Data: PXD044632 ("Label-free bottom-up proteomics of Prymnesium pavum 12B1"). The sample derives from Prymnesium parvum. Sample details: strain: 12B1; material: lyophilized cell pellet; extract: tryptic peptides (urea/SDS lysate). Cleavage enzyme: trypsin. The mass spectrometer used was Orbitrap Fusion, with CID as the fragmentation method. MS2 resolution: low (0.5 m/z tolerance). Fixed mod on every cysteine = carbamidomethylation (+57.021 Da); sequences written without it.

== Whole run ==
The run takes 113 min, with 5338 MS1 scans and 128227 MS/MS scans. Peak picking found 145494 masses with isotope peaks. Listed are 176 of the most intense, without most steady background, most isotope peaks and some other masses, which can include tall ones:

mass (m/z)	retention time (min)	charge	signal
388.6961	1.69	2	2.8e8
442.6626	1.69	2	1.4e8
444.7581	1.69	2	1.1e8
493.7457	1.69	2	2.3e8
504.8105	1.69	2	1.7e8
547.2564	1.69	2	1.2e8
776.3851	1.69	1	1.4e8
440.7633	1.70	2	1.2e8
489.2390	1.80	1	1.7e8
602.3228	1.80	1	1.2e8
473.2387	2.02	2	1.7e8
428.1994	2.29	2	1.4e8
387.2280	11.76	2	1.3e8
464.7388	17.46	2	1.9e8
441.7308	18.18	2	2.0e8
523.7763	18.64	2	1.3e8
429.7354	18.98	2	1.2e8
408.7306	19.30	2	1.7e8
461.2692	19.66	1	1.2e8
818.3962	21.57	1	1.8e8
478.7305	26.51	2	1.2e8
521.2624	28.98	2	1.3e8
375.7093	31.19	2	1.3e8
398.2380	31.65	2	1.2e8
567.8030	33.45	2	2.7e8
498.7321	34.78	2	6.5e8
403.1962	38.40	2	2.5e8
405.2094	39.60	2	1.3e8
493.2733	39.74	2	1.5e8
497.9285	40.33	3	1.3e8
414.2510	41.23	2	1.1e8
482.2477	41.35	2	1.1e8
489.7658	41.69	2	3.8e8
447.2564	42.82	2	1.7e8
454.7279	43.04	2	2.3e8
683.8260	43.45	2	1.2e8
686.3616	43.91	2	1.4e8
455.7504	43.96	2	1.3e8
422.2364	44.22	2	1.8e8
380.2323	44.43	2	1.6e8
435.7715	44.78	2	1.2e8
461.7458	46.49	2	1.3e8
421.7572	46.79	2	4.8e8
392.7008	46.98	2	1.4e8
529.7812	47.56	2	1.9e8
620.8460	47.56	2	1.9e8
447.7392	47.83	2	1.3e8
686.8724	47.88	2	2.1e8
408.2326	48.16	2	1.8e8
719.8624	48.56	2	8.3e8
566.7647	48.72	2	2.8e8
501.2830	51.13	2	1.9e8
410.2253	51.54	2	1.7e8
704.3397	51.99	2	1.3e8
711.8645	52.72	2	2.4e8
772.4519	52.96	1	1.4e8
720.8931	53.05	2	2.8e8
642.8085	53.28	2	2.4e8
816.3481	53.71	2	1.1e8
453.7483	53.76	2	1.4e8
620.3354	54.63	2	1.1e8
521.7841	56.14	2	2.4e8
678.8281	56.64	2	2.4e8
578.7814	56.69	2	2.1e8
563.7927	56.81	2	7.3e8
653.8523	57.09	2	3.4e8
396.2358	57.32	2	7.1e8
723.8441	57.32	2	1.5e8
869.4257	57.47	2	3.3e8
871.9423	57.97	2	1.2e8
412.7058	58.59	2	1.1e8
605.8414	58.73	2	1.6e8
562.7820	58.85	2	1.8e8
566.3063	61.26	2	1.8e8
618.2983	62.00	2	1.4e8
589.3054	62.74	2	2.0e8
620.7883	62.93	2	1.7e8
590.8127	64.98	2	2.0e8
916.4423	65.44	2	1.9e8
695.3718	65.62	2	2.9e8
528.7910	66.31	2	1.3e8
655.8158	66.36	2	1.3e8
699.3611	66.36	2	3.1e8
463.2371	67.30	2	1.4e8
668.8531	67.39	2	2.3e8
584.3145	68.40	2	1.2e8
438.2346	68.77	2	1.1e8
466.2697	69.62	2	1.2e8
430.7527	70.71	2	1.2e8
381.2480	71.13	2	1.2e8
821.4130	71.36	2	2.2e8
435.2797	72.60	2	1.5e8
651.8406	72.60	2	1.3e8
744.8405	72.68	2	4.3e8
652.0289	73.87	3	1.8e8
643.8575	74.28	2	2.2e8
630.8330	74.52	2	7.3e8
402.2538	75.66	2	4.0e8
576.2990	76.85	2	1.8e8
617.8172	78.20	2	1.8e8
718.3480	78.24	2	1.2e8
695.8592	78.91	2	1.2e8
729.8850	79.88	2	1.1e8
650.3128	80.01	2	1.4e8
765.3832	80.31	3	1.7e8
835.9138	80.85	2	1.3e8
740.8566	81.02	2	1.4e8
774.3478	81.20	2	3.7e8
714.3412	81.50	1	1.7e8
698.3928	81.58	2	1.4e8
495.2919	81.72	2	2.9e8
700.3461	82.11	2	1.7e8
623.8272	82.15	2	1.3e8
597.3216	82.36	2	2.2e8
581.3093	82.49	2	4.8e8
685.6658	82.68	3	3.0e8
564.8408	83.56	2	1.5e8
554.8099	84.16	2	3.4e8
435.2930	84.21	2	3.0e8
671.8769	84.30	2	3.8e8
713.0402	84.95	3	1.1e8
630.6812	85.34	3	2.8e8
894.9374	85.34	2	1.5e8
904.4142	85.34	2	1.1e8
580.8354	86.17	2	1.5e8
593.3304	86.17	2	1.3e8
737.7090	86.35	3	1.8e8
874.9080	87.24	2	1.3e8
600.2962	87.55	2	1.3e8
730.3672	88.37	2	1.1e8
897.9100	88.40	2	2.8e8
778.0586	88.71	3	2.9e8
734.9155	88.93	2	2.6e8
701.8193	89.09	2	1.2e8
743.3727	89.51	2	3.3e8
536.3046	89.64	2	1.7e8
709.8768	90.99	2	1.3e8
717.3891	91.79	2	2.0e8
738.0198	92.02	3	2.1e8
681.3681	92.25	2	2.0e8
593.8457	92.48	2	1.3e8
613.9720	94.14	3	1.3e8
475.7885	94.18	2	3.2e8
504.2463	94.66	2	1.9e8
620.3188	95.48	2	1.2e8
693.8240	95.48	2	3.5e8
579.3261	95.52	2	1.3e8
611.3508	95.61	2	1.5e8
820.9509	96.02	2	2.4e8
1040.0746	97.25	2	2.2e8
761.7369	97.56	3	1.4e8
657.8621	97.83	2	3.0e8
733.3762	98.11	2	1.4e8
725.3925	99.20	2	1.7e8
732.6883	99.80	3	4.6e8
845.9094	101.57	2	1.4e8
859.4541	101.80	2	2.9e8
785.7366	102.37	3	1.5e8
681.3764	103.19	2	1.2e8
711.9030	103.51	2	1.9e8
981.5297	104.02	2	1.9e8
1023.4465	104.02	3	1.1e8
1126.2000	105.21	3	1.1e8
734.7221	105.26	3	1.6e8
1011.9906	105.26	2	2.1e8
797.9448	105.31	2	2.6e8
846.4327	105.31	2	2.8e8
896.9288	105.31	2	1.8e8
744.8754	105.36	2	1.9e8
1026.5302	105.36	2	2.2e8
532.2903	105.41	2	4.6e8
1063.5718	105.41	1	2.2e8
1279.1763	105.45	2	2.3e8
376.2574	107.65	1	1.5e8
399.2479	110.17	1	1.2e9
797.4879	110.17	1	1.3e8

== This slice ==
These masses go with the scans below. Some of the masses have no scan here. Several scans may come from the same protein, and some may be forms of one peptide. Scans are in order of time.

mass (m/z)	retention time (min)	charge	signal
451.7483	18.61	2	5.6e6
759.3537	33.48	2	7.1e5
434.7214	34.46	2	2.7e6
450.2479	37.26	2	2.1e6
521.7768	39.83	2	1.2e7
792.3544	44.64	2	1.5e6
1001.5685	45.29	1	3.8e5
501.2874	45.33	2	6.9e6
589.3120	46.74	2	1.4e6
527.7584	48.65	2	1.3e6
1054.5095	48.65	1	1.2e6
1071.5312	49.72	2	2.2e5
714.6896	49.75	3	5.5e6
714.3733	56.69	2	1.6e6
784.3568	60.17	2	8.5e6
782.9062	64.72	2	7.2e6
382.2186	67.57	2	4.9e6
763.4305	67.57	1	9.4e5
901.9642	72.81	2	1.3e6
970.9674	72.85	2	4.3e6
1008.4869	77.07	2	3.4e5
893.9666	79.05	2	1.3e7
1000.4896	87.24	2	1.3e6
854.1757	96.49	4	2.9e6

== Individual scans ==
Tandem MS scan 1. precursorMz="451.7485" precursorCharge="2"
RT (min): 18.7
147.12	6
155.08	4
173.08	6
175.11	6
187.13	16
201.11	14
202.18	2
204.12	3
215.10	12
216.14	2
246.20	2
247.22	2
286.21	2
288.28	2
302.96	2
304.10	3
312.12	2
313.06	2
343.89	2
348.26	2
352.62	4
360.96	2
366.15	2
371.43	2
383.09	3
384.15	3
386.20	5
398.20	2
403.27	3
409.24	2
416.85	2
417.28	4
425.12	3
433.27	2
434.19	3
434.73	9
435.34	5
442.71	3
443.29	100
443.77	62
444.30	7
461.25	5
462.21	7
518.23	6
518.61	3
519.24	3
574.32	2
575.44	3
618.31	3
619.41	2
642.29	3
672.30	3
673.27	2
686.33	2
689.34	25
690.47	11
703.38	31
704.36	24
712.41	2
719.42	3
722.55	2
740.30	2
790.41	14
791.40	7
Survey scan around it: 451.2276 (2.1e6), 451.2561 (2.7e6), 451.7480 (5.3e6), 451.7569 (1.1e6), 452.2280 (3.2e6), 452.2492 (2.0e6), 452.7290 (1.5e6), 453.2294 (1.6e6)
Peak assignments: -
Suggested sequence: none found

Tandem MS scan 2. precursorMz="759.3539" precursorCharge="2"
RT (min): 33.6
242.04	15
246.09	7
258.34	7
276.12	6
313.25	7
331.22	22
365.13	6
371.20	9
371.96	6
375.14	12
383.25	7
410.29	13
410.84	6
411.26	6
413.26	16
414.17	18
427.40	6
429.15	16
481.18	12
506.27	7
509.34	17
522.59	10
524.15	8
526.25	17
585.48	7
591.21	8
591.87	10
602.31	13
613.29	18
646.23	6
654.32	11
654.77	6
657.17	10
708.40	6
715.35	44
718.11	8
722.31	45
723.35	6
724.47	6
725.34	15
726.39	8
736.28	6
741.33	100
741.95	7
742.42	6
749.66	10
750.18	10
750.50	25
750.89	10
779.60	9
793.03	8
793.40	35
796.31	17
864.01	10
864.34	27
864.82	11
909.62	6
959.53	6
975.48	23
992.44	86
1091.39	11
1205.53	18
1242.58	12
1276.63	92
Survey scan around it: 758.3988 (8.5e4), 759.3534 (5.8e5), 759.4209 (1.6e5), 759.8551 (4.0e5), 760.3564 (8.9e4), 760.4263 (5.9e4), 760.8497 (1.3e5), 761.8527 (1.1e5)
Peak assignments: {"b2": 242.04, "y2": 276.12, "b3": 313.25, "b4-17": 410.29, "b4": 427.40, "y4": 506.27, "b5-17": 509.34, "b5": 526.25, "b6": 654.32, "b7-17": 708.40, "y6": 722.31, "y6 iso1": 723.35, "b7": 725.34, "b7 iso1": 726.39, "precursor-18^2": 750.50, "y7": 793.40, "b8": 796.31, "y8": 864.34, "y9-17": 975.48, "y9": 992.44, "y10": 1091.39, "y11": 1205.53, "b12": 1242.58, "y12": 1276.63}
Suggested sequence: IQANVQAASEDDEK
How sure: 99%
Source protein: P-type Ca(2+) transporter (AB1Y20_021595, A0AB34JMQ3)

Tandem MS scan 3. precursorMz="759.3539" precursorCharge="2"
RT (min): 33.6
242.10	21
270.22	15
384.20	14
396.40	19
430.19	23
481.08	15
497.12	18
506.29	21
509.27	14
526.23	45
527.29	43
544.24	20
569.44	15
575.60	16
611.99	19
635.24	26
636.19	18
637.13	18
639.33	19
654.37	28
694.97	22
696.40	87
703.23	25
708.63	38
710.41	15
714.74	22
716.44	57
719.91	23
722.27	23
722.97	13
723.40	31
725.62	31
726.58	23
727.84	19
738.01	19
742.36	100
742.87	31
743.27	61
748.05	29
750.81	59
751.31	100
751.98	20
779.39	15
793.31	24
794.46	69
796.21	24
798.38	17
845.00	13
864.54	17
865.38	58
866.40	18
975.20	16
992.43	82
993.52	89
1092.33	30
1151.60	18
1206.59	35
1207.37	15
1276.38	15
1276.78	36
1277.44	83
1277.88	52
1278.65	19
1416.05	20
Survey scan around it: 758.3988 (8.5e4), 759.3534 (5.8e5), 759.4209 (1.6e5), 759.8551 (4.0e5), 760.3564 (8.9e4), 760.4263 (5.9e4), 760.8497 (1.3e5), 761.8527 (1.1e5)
Same precursor as scan 2 and at about the same time. Recurring here: scan 2's b6, b7, y4, y6, y7, y8, y9 and y12.
Peak assignments: {"b2": 242.10, "y4": 506.29, "b5-17": 509.27, "b5": 526.23, "y5": 635.24, "b6": 654.37, "y6": 722.27, "b7": 725.62, "precursor-17^2": 751.31, "b8-17": 779.39, "y7": 793.31, "y8": 864.54, "b9-18": 865.38, "y9": 992.43, "y12": 1276.78}
Suggested sequence: IQANVQAASEDDEK
How sure: 99%
Source protein: P-type Ca(2+) transporter (AB1Y20_021595, A0AB34JMQ3)

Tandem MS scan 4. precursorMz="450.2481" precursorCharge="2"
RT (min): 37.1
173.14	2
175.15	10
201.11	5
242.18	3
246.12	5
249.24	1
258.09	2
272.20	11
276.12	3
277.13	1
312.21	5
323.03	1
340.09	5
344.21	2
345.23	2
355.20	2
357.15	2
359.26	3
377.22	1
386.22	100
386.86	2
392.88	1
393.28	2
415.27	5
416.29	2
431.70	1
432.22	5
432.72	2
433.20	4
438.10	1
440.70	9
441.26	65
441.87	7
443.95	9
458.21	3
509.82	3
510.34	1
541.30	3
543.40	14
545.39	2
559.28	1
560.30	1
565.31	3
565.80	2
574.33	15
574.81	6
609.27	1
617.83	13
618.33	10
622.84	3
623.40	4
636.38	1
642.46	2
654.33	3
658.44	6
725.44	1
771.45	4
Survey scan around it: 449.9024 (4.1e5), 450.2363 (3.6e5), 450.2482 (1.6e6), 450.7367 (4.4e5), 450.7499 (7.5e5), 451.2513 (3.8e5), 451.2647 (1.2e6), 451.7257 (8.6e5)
Peak assignments: {"y1": 175.15, "y2": 246.12, "y3": 359.26, "y7^2": 386.22, "precursor-18^2": 441.26, "b6": 541.30, "y5": 545.39, "b7": 654.33, "y7": 771.45}
Suggested sequence: GAPESVLAR
How sure: 99%
Source protein: P-type Ca(2+) transporter (AB1Y20_021595, A0AB34JMQ3)

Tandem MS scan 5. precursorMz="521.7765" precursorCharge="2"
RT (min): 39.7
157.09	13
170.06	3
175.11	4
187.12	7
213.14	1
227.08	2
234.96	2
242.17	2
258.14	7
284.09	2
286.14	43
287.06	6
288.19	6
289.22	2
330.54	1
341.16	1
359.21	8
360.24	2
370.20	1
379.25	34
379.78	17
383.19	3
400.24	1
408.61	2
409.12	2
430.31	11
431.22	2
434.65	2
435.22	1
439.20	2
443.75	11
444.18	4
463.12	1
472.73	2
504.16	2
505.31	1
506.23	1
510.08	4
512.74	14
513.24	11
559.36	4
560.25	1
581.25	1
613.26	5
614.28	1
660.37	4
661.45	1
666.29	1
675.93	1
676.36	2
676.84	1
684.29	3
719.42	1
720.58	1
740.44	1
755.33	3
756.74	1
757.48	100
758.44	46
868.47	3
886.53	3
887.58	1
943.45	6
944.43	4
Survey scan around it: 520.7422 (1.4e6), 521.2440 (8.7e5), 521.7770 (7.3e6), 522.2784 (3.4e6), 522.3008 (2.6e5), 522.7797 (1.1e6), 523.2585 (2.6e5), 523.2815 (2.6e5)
Peak assignments: {"b2": 157.09, "y1": 175.11, "a3": 258.14, "b3": 286.14, "y2": 288.19, "y3": 359.21, "y3 iso1": 360.24, "y7^2": 379.25, "b4": 383.19, "y4": 430.31, "y4 iso1": 431.22, "y8^2": 443.75, "precursor-18^2": 512.74, "y5": 559.36, "y5 iso1": 560.25, "b6": 613.26, "b6 iso1": 614.28, "y6": 660.37, "y6 iso1": 661.45, "b7": 684.29, "b8": 755.33, "y7": 757.48, "y7 iso1": 758.44, "y8": 886.53, "y8 iso1": 887.58, "y9": 943.45, "y9 iso1": 944.43}
Suggested sequence: VGEPTEAALR
How sure: 99%
Source protein: P-type Ca(2+) transporter (AB1Y20_021595, A0AB34JMQ3)

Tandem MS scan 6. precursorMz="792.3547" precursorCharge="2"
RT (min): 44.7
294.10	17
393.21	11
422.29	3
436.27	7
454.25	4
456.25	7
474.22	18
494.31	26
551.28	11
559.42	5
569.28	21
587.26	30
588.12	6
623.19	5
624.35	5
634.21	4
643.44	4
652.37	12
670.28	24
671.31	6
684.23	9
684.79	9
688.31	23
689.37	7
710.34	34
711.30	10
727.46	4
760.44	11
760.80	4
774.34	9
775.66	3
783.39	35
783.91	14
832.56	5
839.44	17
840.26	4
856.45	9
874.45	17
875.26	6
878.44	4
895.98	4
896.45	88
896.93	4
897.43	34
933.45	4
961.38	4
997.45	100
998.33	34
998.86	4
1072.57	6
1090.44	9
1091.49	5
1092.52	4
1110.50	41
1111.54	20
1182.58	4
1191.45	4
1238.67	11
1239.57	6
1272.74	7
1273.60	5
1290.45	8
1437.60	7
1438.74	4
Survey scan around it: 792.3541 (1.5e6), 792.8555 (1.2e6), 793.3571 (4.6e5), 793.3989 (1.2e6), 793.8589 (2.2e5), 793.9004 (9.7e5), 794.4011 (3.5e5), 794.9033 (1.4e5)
Peak assignments: {"y2": 294.10, "y3": 393.21, "b5-18": 456.25, "b5": 474.22, "y4": 494.31, "a6": 559.42, "b6-18": 569.28, "b6": 587.26, "b6 iso1": 588.12, "y5": 623.19, "b7-18": 670.28, "y13^2": 684.79, "b7": 688.31, "b7 iso1": 689.37, "y6": 710.34, "y6 iso1": 711.30, "b8-18": 727.46, "precursor-18^2": 783.39, "y7": 839.44, "y7 iso1": 840.26, "b9-18": 856.45, "b9": 874.45, "b9 iso1": 875.26, "y8-18": 878.44, "y8": 896.45, "a10": 933.45, "b10": 961.38, "y9": 997.45, "y9 iso1": 998.33, "b11-18": 1072.57, "b11": 1090.44, "b11 iso1": 1091.49, "y10": 1110.50, "y10 iso1": 1111.54, "b12": 1191.45, "y12": 1238.67, "y12 iso1": 1239.57, "b13": 1290.45, "b14": 1437.60, "b14 iso1": 1438.74}
Suggested sequence: TDEGALTGESETVM[+15.9949]K
How sure: 99%
Source protein: P-type Ca(2+) transporter (AB1Y20_021595, A0AB34JMQ3)

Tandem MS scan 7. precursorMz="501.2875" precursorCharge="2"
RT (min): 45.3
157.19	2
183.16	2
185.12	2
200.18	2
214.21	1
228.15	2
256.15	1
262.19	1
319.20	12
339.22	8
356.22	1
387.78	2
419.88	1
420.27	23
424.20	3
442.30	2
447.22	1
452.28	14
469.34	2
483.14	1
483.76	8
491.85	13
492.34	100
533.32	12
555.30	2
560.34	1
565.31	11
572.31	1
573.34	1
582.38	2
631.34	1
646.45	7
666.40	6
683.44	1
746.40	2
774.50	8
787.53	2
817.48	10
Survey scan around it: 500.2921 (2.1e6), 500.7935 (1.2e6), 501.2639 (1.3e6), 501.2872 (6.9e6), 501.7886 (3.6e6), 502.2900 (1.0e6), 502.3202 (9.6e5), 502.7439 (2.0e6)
Peak assignments: {"b2": 228.15, "y2": 262.19, "y3": 319.20, "b3-17": 339.22, "y4": 420.27, "b4-17": 452.28, "b4": 469.34, "precursor-18^2": 492.34, "y5": 533.32, "b5-17": 565.31, "b5": 582.38, "y6": 646.45, "b6-17": 666.40, "b6": 683.44, "y7": 774.50}
Suggested sequence: QVQLLTGSR
How sure: 99%
Source protein: P-type Ca(2+) transporter (AB1Y20_021595, A0AB34JMQ3)

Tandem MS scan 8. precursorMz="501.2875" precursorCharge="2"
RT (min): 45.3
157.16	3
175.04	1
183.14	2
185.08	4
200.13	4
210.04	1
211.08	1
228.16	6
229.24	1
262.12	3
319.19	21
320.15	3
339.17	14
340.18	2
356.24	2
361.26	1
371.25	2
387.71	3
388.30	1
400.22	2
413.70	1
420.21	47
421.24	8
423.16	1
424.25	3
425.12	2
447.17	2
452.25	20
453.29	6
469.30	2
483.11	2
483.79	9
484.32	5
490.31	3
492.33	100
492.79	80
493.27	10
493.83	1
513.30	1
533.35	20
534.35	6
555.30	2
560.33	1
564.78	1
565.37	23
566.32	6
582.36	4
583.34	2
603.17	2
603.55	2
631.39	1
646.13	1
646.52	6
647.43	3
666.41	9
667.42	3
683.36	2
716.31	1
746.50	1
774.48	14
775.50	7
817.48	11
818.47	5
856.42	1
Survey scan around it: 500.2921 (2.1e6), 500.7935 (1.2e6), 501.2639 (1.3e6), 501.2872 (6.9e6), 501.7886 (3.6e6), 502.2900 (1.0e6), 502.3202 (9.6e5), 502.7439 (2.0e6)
The same precursor as scan 7 and at about the same time. Shared peaks include scan 7's b4, b5, y2, y3, y4, y5, y6 and y7.
Peak assignments: {"y1-18": 157.16, "a2": 200.13, "b2": 228.16, "y2": 262.12, "y3": 319.19, "b3-17": 339.17, "b3": 356.24, "y7^2": 387.71, "y4": 420.21, "y4 iso1": 421.24, "b4-17": 452.25, "b4-17 iso1": 453.29, "b4": 469.30, "precursor-18^2": 492.33, "y5": 533.35, "y5 iso1": 534.35, "b5-17": 565.37, "b5-17 iso1": 566.32, "b5": 582.36, "b5 iso1": 583.34, "y6": 646.52, "y6 iso1": 647.43, "b6-17": 666.41, "b6-17 iso1": 667.42, "y7": 774.48, "y7 iso1": 775.50}
Suggested sequence: QVQLLTGSR
How sure: 99%
Source protein: P-type Ca(2+) transporter (AB1Y20_021595, A0AB34JMQ3)

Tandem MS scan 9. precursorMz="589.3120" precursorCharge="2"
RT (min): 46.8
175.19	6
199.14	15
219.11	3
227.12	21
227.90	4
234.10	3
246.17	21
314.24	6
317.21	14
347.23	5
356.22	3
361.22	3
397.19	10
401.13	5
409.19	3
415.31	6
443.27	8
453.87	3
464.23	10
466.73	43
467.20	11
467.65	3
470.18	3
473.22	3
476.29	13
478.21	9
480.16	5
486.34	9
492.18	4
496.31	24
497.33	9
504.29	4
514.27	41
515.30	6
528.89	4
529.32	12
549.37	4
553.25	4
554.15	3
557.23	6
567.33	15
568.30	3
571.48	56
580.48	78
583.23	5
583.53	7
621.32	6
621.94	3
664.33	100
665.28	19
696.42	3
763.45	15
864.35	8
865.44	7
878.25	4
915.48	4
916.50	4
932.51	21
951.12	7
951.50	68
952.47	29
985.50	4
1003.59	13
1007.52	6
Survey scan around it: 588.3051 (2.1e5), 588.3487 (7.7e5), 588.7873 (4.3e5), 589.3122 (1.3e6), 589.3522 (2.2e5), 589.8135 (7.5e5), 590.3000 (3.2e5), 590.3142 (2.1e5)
Peak assignments: {"y1": 175.19, "a2": 199.14, "b2": 227.12, "y2": 246.17, "b3": 314.24, "y3": 317.21, "b4-18": 397.19, "b4": 415.31, "y4": 464.23, "y9-18^2": 467.20, "y9^2": 476.29, "a5": 486.34, "b5-18": 496.31, "b5-18 iso1": 497.33, "b5": 514.27, "b5 iso1": 515.30, "b6-18": 567.33, "b6-18 iso1": 568.30, "precursor-18^2": 580.48, "y6": 664.33, "y6 iso1": 665.28, "b7-18": 696.42, "y7": 763.45, "y8": 864.35, "b9": 932.51, "y9": 951.50, "y9 iso1": 952.47, "b10-18": 985.50, "b10": 1003.59}
Suggested sequence: ILSTVAEM[+15.9949]AAR
How sure: 99%
Source protein: P-type Ca(2+) transporter (AB1Y20_021595, A0AB34JMQ3)

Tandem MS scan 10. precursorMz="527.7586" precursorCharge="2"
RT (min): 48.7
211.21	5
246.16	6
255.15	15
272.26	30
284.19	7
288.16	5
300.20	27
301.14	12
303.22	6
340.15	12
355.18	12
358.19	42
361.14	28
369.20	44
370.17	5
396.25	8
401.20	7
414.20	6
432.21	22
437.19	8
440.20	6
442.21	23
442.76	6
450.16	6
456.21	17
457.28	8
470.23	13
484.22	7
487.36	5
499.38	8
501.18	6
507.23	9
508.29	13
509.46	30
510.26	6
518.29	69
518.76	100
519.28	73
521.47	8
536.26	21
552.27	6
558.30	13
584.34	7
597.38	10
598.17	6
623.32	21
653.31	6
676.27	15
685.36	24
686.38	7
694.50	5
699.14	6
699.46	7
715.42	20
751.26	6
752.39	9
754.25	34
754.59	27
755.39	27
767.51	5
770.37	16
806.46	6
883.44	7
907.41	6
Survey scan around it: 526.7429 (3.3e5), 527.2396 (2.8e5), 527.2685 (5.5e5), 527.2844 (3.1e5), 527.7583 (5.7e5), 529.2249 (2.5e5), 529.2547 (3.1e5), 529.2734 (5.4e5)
Peak assignments: {"b2": 211.21, "y2": 246.16, "b3": 340.15, "y7^2": 358.19, "y3": 361.14, "y4-18": 414.20, "y4": 432.21, "b4": 437.19, "y5-18": 501.18, "a5": 508.29, "precursor-18^2": 518.76, "y5": 519.28, "b5": 536.26, "b6": 623.32, "b7-18": 676.27, "y7": 715.42}
Suggested sequence: [-17.0265]-QVEPVSADAR
How sure: 99%
Source protein: P-type Ca(2+) transporter (AB1Y20_021595, A0AB34JMQ3)

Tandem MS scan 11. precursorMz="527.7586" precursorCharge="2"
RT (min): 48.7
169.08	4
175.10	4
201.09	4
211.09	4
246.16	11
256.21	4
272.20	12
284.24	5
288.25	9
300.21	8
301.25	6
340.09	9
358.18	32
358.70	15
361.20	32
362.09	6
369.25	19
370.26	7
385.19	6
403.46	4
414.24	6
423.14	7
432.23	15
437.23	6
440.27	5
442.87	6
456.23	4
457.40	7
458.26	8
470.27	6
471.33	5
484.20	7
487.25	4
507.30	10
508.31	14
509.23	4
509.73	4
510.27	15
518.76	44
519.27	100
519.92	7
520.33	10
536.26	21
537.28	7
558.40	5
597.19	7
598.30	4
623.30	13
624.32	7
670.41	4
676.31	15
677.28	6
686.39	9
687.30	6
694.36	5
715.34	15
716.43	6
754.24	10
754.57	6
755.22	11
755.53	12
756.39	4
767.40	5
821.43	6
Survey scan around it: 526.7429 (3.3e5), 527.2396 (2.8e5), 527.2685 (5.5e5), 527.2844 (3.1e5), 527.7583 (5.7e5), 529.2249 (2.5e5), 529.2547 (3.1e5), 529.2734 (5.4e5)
The same precursor as scan 10 and at about the same time. The peaks in common include scan 10's b5, b6, y2, y3, y4, y5, y7 and y7^2.
Peak assignments: {"y1": 175.10, "b2": 211.09, "y2": 246.16, "b3": 340.09, "y7^2": 358.18, "y3": 361.20, "y3 iso1": 362.09, "y4": 432.23, "b4": 437.23, "a5": 508.31, "precursor-18^2": 518.76, "y5": 519.27, "b5": 536.26, "b5 iso1": 537.28, "b6": 623.30, "b6 iso1": 624.32, "b7-18": 676.31, "b7": 694.36, "y7": 715.34, "y7 iso1": 716.43}
Suggested sequence: [-17.0265]-QVEPVSADAR
How sure: 99%
Source protein: P-type Ca(2+) transporter (AB1Y20_021595, A0AB34JMQ3)

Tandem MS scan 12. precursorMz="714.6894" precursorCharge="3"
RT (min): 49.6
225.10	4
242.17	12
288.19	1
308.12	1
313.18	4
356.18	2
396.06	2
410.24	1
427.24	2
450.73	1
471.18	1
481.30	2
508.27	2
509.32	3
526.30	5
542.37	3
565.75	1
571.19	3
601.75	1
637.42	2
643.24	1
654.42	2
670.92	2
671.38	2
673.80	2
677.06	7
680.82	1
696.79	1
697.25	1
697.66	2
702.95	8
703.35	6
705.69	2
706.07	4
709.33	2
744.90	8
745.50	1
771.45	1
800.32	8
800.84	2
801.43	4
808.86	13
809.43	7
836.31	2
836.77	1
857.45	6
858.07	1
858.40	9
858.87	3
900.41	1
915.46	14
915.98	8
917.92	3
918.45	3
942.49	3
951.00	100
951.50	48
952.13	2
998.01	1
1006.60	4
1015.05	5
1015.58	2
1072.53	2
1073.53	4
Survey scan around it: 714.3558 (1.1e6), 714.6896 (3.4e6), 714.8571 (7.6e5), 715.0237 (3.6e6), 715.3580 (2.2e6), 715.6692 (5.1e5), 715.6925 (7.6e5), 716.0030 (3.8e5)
Compared with scan 2, the neutral mass is about 624.35 Da heavier. The peaks in common include scan 2's b2, b3 and b5.
Peak assignments: {"b2-17": 225.10, "b2": 242.17, "b3": 313.18, "b5-17": 509.32, "b5": 526.30, "y5": 542.37, "y12^2": 673.80, "y13^2": 709.33, "y14^2": 744.90, "b15^2": 800.84, "y15^2": 808.86, "y16^2": 858.40, "y17^2": 915.46, "y18^2": 951.00, "y19^2": 1015.05, "y9": 1015.58}
Suggested sequence: IQANVQAASEDDEKTPLGQK
How sure: 99%
Source protein: P-type Ca(2+) transporter (AB1Y20_021595, A0AB34JMQ3)

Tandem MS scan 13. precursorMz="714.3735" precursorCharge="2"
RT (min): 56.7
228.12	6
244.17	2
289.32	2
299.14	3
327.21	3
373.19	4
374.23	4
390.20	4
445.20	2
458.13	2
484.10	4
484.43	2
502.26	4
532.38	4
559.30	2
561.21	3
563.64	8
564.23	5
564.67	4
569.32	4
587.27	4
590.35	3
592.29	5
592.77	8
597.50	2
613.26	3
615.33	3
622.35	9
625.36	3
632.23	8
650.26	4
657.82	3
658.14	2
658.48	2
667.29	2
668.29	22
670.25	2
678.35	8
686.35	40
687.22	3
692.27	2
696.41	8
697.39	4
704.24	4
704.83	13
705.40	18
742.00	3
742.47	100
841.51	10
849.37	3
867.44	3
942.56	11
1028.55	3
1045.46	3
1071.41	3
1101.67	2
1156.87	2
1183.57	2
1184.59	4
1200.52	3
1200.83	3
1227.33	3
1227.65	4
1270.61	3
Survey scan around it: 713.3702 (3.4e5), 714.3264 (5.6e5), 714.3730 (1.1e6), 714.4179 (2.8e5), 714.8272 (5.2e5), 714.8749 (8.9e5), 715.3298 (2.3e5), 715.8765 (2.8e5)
Peak assignments: {"y3": 374.23, "y4": 445.20, "y5": 532.38, "a6": 559.30, "b6-18": 569.32, "b6": 587.27, "y12^2": 622.35, "y13^2": 657.82, "b7-18": 668.29, "b7": 686.35, "b7 iso1": 687.22, "precursor-18^2": 705.40, "y7": 742.47, "y8": 841.51, "y9": 942.56}
Suggested sequence: LAN[+0.9840]GETVPLSAAQR
How sure: 95%
Source protein: P-type Ca(2+) transporter (AB1Y20_021595, A0AB34JMQ3)

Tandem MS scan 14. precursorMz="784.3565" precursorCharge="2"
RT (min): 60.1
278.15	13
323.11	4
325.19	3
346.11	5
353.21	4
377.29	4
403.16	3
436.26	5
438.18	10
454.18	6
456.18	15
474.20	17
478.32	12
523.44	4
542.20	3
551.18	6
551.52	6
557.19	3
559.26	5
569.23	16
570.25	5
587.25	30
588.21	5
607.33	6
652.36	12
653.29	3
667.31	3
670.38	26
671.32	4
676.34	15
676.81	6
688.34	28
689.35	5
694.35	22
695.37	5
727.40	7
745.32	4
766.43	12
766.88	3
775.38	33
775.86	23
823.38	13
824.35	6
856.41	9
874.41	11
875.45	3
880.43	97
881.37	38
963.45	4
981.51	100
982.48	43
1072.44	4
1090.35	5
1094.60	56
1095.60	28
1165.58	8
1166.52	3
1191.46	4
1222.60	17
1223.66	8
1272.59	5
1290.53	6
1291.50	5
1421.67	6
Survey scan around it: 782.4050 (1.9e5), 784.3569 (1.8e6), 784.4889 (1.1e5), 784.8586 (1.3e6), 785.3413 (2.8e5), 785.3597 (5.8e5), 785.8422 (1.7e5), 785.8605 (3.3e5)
Relative to scan 6, this peptide measures about 16.00 Da lighter. The peaks in common include that scan's b5, b6, b7, b9, b11, b12 and b13. Shifted by that mass: scan 6's b14 to 1421.67, y2 to 278.15, y3 to 377.29, y4 to 478.32, y5 to 607.33.
Peak assignments: {"y2": 278.15, "b3": 346.11, "y3": 377.29, "b4": 403.16, "b5-18": 456.18, "b5": 474.20, "y4": 478.32, "a6": 559.26, "b6-18": 569.23, "b6": 587.25, "b6 iso1": 588.21, "y5": 607.33, "b7-18": 670.38, "y6-18 or y13^2": 676.34, "b7": 688.34, "b7 iso1": 689.35, "y6": 694.35, "y6 iso1": 695.37, "b8-18": 727.40, "b8": 745.32, "precursor-18^2": 775.38, "y7": 823.38, "y7 iso1": 824.35, "b9-18": 856.41, "b9": 874.41, "b9 iso1": 875.45, "y8": 880.43, "y8 iso1": 881.37, "y9-18": 963.45, "y9": 981.51, "y9 iso1": 982.48, "b11-18": 1072.44, "b11": 1090.35, "y10": 1094.60, "y10 iso1": 1095.60, "y11": 1165.58, "y11 iso1": 1166.52, "b12": 1191.46, "y12": 1222.60, "y12 iso1": 1223.66, "b13-18": 1272.59, "b13": 1290.53, "b13 iso1": 1291.50, "b14": 1421.67}
Suggested sequence: TDEGALTGESETVMK
How sure: 99%
Source protein: P-type Ca(2+) transporter (AB1Y20_021595, A0AB34JMQ3)

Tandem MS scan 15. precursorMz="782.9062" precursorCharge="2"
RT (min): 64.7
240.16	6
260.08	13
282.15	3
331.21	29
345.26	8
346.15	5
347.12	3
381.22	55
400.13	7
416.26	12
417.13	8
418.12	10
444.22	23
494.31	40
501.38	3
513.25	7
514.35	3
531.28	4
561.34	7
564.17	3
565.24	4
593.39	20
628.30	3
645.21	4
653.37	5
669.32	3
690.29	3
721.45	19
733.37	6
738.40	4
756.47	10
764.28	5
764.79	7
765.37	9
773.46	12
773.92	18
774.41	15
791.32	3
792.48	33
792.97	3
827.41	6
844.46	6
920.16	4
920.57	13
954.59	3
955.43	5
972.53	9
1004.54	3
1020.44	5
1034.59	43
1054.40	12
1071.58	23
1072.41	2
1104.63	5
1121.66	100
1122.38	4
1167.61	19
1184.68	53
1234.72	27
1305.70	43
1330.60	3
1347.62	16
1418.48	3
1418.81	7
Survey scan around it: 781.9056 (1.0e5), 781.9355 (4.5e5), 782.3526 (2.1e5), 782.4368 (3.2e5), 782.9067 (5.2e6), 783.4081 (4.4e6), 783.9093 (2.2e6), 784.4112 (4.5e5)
Peak assignments: {"b2": 260.08, "b3": 331.21, "y3": 381.22, "a4": 416.26, "b4": 444.22, "y4": 494.31, "b5-18": 513.25, "b5-18 iso1": 514.35, "b5": 531.28, "y10^2": 561.34, "y5": 593.39, "b6-17": 628.30, "b6": 645.21, "y12^2": 653.37, "y6": 721.45, "y13^2": 733.37, "b7-17": 756.47, "b7": 773.46, "precursor-18^2": 773.92, "y7": 792.48, "b8-17": 827.41, "b8": 844.46, "y8": 920.57, "b9-18": 954.59, "b9-17": 955.43, "b9": 972.53, "y9": 1034.59, "b10": 1071.58, "b10 iso1": 1072.41, "y10-17": 1104.63, "y10": 1121.66, "b11-17": 1167.61, "b11": 1184.68, "y11": 1234.72, "y12": 1305.70, "b12-17": 1330.60, "b12": 1347.62, "b13": 1418.81}
Suggested sequence: VCALSNQAQVIYAK
How sure: 99%
Source protein: P-type Ca(2+) transporter (AB1Y20_021595, A0AB34JMQ3)

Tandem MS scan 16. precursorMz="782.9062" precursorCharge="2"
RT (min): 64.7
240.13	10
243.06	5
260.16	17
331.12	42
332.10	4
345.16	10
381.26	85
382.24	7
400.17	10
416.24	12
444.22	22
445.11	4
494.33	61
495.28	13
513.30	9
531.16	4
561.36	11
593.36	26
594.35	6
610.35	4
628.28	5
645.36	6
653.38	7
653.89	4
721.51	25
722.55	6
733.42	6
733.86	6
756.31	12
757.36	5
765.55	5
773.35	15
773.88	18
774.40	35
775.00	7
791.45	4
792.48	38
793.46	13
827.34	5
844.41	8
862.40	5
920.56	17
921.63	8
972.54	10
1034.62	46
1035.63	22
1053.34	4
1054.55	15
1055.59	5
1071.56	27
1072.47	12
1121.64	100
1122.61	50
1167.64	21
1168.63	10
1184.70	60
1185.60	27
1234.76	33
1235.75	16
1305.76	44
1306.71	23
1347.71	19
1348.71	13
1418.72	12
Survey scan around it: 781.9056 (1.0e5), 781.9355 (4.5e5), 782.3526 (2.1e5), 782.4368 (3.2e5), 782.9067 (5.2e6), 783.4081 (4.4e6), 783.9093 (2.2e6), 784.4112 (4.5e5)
Same precursor as scan 15 and at about the same time. Recurring here: scan 15's y8, y9, y10, y10^2, y11, y12, y12^2 and y13^2.
Peak assignments: {"b2": 260.16, "b3": 331.12, "y3": 381.26, "y3 iso1": 382.24, "a4": 416.24, "b4": 444.22, "b4 iso1": 445.11, "y4": 494.33, "y4 iso1": 495.28, "b5-18": 513.30, "b5": 531.16, "y10^2": 561.36, "y5": 593.36, "y5 iso1": 594.35, "b6-17": 628.28, "b6": 645.36, "y12^2": 653.38, "y6": 721.51, "y6 iso1": 722.55, "y13^2": 733.42, "b7-17": 756.31, "b7-17 iso1": 757.36, "b7": 773.35, "precursor-18^2": 774.40, "y7": 792.48, "y7 iso1": 793.46, "b8-17": 827.34, "b8": 844.41, "y8": 920.56, "y8 iso1": 921.63, "b9": 972.54, "y9": 1034.62, "y9 iso1": 1035.63, "b10-17": 1054.55, "b10-17 iso1": 1055.59, "b10": 1071.56, "b10 iso1": 1072.47, "y10": 1121.64, "y10 iso1": 1122.61, "b11-17": 1167.64, "b11-17 iso1": 1168.63, "b11": 1184.70, "b11 iso1": 1185.60, "y11": 1234.76, "y11 iso1": 1235.75, "y12": 1305.76, "y12 iso1": 1306.71, "b12": 1347.71, "b12 iso1": 1348.71, "b13": 1418.72}
Suggested sequence: VCALSNQAQVIYAK
How sure: 99%
Source protein: P-type Ca(2+) transporter (AB1Y20_021595, A0AB34JMQ3)

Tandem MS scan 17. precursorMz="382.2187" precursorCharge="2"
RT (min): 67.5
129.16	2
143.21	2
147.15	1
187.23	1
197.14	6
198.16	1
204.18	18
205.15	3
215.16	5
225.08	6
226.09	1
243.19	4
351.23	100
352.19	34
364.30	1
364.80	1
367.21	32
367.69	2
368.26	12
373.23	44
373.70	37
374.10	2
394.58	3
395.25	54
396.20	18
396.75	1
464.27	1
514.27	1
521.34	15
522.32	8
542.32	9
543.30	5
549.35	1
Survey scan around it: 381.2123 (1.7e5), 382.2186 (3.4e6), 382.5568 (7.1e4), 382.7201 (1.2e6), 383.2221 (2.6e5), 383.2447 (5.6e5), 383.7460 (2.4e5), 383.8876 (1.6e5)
Peak assignments: {"y2": 204.18, "a2": 215.16, "b2-18": 225.08, "b2": 243.19, "y3": 351.23, "y3 iso1": 352.19, "precursor-18^2": 373.23, "b4-18": 395.25, "b4-18 iso1": 396.20, "y5": 521.34, "b5-18": 542.32}
Suggested sequence: EIGIFGK
How sure: 99%
Source protein: P-type Ca(2+) transporter (AB1Y20_021595, A0AB34JMQ3)

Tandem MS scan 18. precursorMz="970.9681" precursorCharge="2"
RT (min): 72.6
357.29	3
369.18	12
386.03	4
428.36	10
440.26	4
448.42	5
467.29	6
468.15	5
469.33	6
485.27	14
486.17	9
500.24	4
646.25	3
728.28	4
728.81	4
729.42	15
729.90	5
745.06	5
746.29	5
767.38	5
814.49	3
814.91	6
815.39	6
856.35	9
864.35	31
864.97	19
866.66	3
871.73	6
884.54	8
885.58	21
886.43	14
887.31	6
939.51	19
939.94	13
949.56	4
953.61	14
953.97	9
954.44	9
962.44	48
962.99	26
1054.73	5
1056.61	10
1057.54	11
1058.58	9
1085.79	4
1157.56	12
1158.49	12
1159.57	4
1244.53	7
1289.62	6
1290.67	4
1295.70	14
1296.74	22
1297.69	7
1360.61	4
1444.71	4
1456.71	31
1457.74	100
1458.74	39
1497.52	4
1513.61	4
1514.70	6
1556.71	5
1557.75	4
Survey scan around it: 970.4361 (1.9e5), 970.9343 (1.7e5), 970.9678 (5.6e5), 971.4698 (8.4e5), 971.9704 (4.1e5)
Peak assignments: {"b4-17": 369.18, "y4": 428.36, "b5-18": 467.29, "b5": 485.27, "y10^2": 500.24, "b8-17": 767.38, "y9-18": 866.66, "y18^2": 871.73, "y9": 884.54, "b9": 885.58, "b9 iso1": 886.43, "precursor-18^2": 962.44, "y11": 1056.61, "b11": 1057.54, "b11 iso1": 1058.58, "y12": 1157.56, "y15": 1456.71, "b16": 1513.61}
Suggested sequence: QAGEVPAMTGDGVNDAPALK
How sure: 90%
Source protein: P-type Ca(2+) transporter (AB1Y20_021595, A0AB34JMQ3)

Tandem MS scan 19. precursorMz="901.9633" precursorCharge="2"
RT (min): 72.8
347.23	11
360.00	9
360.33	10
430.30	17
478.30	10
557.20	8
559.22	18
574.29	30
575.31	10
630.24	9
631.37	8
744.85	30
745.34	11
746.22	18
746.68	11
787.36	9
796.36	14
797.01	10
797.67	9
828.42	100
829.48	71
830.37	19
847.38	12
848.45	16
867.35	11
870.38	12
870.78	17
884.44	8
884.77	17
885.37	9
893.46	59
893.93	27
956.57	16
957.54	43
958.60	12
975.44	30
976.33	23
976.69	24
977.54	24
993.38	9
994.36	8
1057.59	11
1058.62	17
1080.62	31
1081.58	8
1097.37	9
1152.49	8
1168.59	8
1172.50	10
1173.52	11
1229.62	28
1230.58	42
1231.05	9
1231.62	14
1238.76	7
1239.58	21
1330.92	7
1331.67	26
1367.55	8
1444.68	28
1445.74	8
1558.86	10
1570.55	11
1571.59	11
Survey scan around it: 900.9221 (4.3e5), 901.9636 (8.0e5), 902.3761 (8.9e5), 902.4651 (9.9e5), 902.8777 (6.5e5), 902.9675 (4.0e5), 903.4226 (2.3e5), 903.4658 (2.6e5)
Peak assignments: {"y4": 430.30, "b5-17": 557.20, "y5": 559.22, "b5": 574.29, "b5 iso1": 575.31, "y6": 630.24, "b7": 746.22, "y8": 828.42, "b8": 847.38, "y9": 956.57, "b9-18": 957.54, "b9-18 iso1": 958.60, "b9": 975.44, "b9 iso1": 976.33, "y10": 1057.59, "y11": 1172.50, "b11": 1173.52, "y12": 1229.62, "b14": 1444.68, "b14 iso1": 1445.74}
Suggested sequence: VIM[+15.9949]ITGDTQPTAEAIAR
How sure: 99%
Source protein: P-type Ca(2+) transporter (AB1Y20_021595, A0AB34JMQ3)

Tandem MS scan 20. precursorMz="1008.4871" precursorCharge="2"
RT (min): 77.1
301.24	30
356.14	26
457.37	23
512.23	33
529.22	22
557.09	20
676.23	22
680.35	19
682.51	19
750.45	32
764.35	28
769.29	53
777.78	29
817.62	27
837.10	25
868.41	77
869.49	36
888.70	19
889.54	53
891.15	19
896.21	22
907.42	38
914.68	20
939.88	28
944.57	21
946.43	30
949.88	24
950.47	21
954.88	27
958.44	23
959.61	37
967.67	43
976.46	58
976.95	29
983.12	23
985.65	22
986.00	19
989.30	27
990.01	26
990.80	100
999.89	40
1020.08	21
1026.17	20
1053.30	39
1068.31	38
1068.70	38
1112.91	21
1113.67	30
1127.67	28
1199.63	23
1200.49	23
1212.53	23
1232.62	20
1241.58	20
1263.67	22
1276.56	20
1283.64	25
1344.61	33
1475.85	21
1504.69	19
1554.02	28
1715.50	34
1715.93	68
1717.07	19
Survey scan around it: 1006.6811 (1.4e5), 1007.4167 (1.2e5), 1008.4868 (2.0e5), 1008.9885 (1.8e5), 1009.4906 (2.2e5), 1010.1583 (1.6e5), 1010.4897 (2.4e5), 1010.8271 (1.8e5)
Peak assignments: {"y3": 301.24, "y6": 682.51, "y7": 769.29, "b8": 817.62, "y8": 868.41, "y8 iso1": 869.49, "y9-17": 950.47, "y9": 967.67, "precursor-18^2": 999.89, "y10": 1068.31, "y11": 1199.63, "b16": 1715.93, "b16 iso1": 1717.07}
Suggested sequence: TGTLTTNQMTVVSM[+15.9949]AYPGK
How sure: 90%
Source protein: P-type Ca(2+) transporter (AB1Y20_021595, A0AB34JMQ3)

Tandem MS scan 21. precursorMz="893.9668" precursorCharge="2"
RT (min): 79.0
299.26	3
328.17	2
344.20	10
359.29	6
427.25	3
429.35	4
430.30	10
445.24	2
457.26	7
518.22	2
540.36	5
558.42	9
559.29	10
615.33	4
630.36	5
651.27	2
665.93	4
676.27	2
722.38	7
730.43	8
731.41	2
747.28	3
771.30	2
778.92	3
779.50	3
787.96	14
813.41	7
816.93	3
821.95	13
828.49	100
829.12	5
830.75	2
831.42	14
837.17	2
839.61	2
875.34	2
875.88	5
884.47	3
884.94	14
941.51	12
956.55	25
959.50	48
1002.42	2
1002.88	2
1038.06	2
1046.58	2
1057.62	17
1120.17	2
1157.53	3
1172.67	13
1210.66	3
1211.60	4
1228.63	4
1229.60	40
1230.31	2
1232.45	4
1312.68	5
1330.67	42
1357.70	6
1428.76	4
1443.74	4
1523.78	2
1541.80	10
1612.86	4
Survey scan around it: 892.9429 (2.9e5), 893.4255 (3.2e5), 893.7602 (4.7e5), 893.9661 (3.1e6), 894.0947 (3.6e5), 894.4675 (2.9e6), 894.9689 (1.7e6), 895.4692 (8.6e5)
Compared with scan 19, the neutral mass is about 15.99 Da lighter. Shared peaks include that scan's y4, y5, y6, y8, y9, y10, y11 and y12. Moved by the same mass: that scan's b5 to 558.42, b7 to 730.43, b8 to 831.42, b9 to 959.50, b11 to 1157.53.
Peak assignments: {"b3": 344.20, "y3": 359.29, "a4": 429.35, "y4": 430.30, "b4": 457.26, "b5-18": 540.36, "b5": 558.42, "y5": 559.29, "b6": 615.33, "y6": 630.36, "y13^2": 665.93, "y14^2": 722.38, "b7": 730.43, "y7": 731.41, "y15-18^2": 778.92, "y15^2": 787.96, "b8-18": 813.41, "y8": 828.49, "b8": 831.42, "precursor-18^2": 884.94, "b9-18": 941.51, "y9": 956.55, "b9": 959.50, "y10": 1057.62, "b11": 1157.53, "y11": 1172.67, "b12-18": 1210.66, "b12": 1228.63, "y12": 1229.60, "y13-18": 1312.68, "y13": 1330.67, "b13": 1357.70, "b14": 1428.76, "y14": 1443.74, "b15-18": 1523.78, "b15": 1541.80, "b16": 1612.86}
Suggested sequence: VIMITGDTQPTAEAIAR
How sure: 99%
Source protein: P-type Ca(2+) transporter (AB1Y20_021595, A0AB34JMQ3)

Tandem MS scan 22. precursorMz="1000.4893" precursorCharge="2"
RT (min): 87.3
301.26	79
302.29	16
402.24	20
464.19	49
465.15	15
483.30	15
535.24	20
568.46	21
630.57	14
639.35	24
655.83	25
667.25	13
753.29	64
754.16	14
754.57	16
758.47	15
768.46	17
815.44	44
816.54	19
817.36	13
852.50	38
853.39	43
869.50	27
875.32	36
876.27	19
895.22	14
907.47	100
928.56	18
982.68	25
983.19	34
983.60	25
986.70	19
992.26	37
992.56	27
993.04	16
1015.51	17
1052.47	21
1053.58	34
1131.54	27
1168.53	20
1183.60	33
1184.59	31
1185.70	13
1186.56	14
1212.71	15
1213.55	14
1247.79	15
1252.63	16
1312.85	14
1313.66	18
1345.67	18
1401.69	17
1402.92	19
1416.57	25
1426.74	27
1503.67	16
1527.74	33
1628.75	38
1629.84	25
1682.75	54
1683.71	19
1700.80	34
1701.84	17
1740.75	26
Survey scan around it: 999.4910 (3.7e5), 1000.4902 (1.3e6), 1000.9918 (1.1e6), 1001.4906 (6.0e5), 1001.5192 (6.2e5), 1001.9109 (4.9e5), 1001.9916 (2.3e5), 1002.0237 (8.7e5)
Relative to scan 20, the neutral mass is about 16.00 Da lighter. Recurring here: scan 20's y3. Moved by the same mass: that scan's y7 to 753.29, y8 to 852.50, y10 to 1052.47, y11 to 1183.60.
Peak assignments: {"y3": 301.26, "y4": 464.19, "y4 iso1": 465.15, "y5": 535.24, "y7": 753.29, "y7 iso1": 754.16, "y8": 852.50, "y10": 1052.47, "b11-17": 1131.54, "y11": 1183.60, "b12": 1247.79, "b16-17": 1682.75, "b16-17 iso1": 1683.71, "y16": 1740.75}
Suggested sequence: TGTLTTNQMTVVSMAYPGK
How sure: 99%
Source protein: P-type Ca(2+) transporter (AB1Y20_021595, A0AB34JMQ3)

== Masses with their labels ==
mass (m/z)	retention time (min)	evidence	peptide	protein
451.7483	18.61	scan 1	not assigned	-
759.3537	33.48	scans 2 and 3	IQANVQAASEDDEK	P-type Ca(2+) transporter (A0AB34JMQ3)
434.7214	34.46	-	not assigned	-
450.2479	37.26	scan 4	GAPESVLAR	P-type Ca(2+) transporter (A0AB34JMQ3)
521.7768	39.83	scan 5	VGEPTEAALR	P-type Ca(2+) transporter (A0AB34JMQ3)
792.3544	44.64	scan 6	TDEGALTGESETVM[+15.9949]K	P-type Ca(2+) transporter (A0AB34JMQ3)
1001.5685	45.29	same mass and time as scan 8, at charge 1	QVQLLTGSR	P-type Ca(2+) transporter (A0AB34JMQ3)
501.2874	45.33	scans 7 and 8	QVQLLTGSR	P-type Ca(2+) transporter (A0AB34JMQ3)
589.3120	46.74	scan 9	ILSTVAEM[+15.9949]AAR	P-type Ca(2+) transporter (A0AB34JMQ3)
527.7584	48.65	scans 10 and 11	[-17.0265]-QVEPVSADAR	P-type Ca(2+) transporter (A0AB34JMQ3)
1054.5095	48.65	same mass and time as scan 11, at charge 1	[-17.0265]-QVEPVSADAR	P-type Ca(2+) transporter (A0AB34JMQ3)
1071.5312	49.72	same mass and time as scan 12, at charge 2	IQANVQAASEDDEKTPLGQK	P-type Ca(2+) transporter (A0AB34JMQ3)
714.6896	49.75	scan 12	IQANVQAASEDDEKTPLGQK	P-type Ca(2+) transporter (A0AB34JMQ3)
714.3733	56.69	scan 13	LAN[+0.9840]GETVPLSAAQR	P-type Ca(2+) transporter (A0AB34JMQ3)
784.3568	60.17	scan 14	TDEGALTGESETVMK	P-type Ca(2+) transporter (A0AB34JMQ3)
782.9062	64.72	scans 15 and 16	VCALSNQAQVIYAK	P-type Ca(2+) transporter (A0AB34JMQ3)
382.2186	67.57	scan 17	EIGIFGK	P-type Ca(2+) transporter (A0AB34JMQ3)
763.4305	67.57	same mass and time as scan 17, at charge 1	EIGIFGK	P-type Ca(2+) transporter (A0AB34JMQ3)
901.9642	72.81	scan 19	VIM[+15.9949]ITGDTQPTAEAIAR	P-type Ca(2+) transporter (A0AB34JMQ3)
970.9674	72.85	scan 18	QAGEVPAMTGDGVNDAPALK	P-type Ca(2+) transporter (A0AB34JMQ3)
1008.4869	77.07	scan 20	TGTLTTNQMTVVSM[+15.9949]AYPGK	P-type Ca(2+) transporter (A0AB34JMQ3)
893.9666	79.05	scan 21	VIMITGDTQPTAEAIAR	P-type Ca(2+) transporter (A0AB34JMQ3)
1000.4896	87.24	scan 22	TGTLTTNQMTVVSMAYPGK	P-type Ca(2+) transporter (A0AB34JMQ3)
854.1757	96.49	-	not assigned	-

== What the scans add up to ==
- Scans 2, 3, 4, 5, 6, 7, 8, 9, 10, 11, 12, 13, 14, 15, 16, 17, 18, 19, 20, 21 and 22: 14 peptides of P-type Ca(2+) transporter (AB1Y20_021595, A0AB34JMQ3). These scans cover residues 220-244, 279-298, 398-416, 452-465, 471-480, 558-566, 572-585, 588-598, 671-694, 716-724 and 746-765 of its 1084 residues.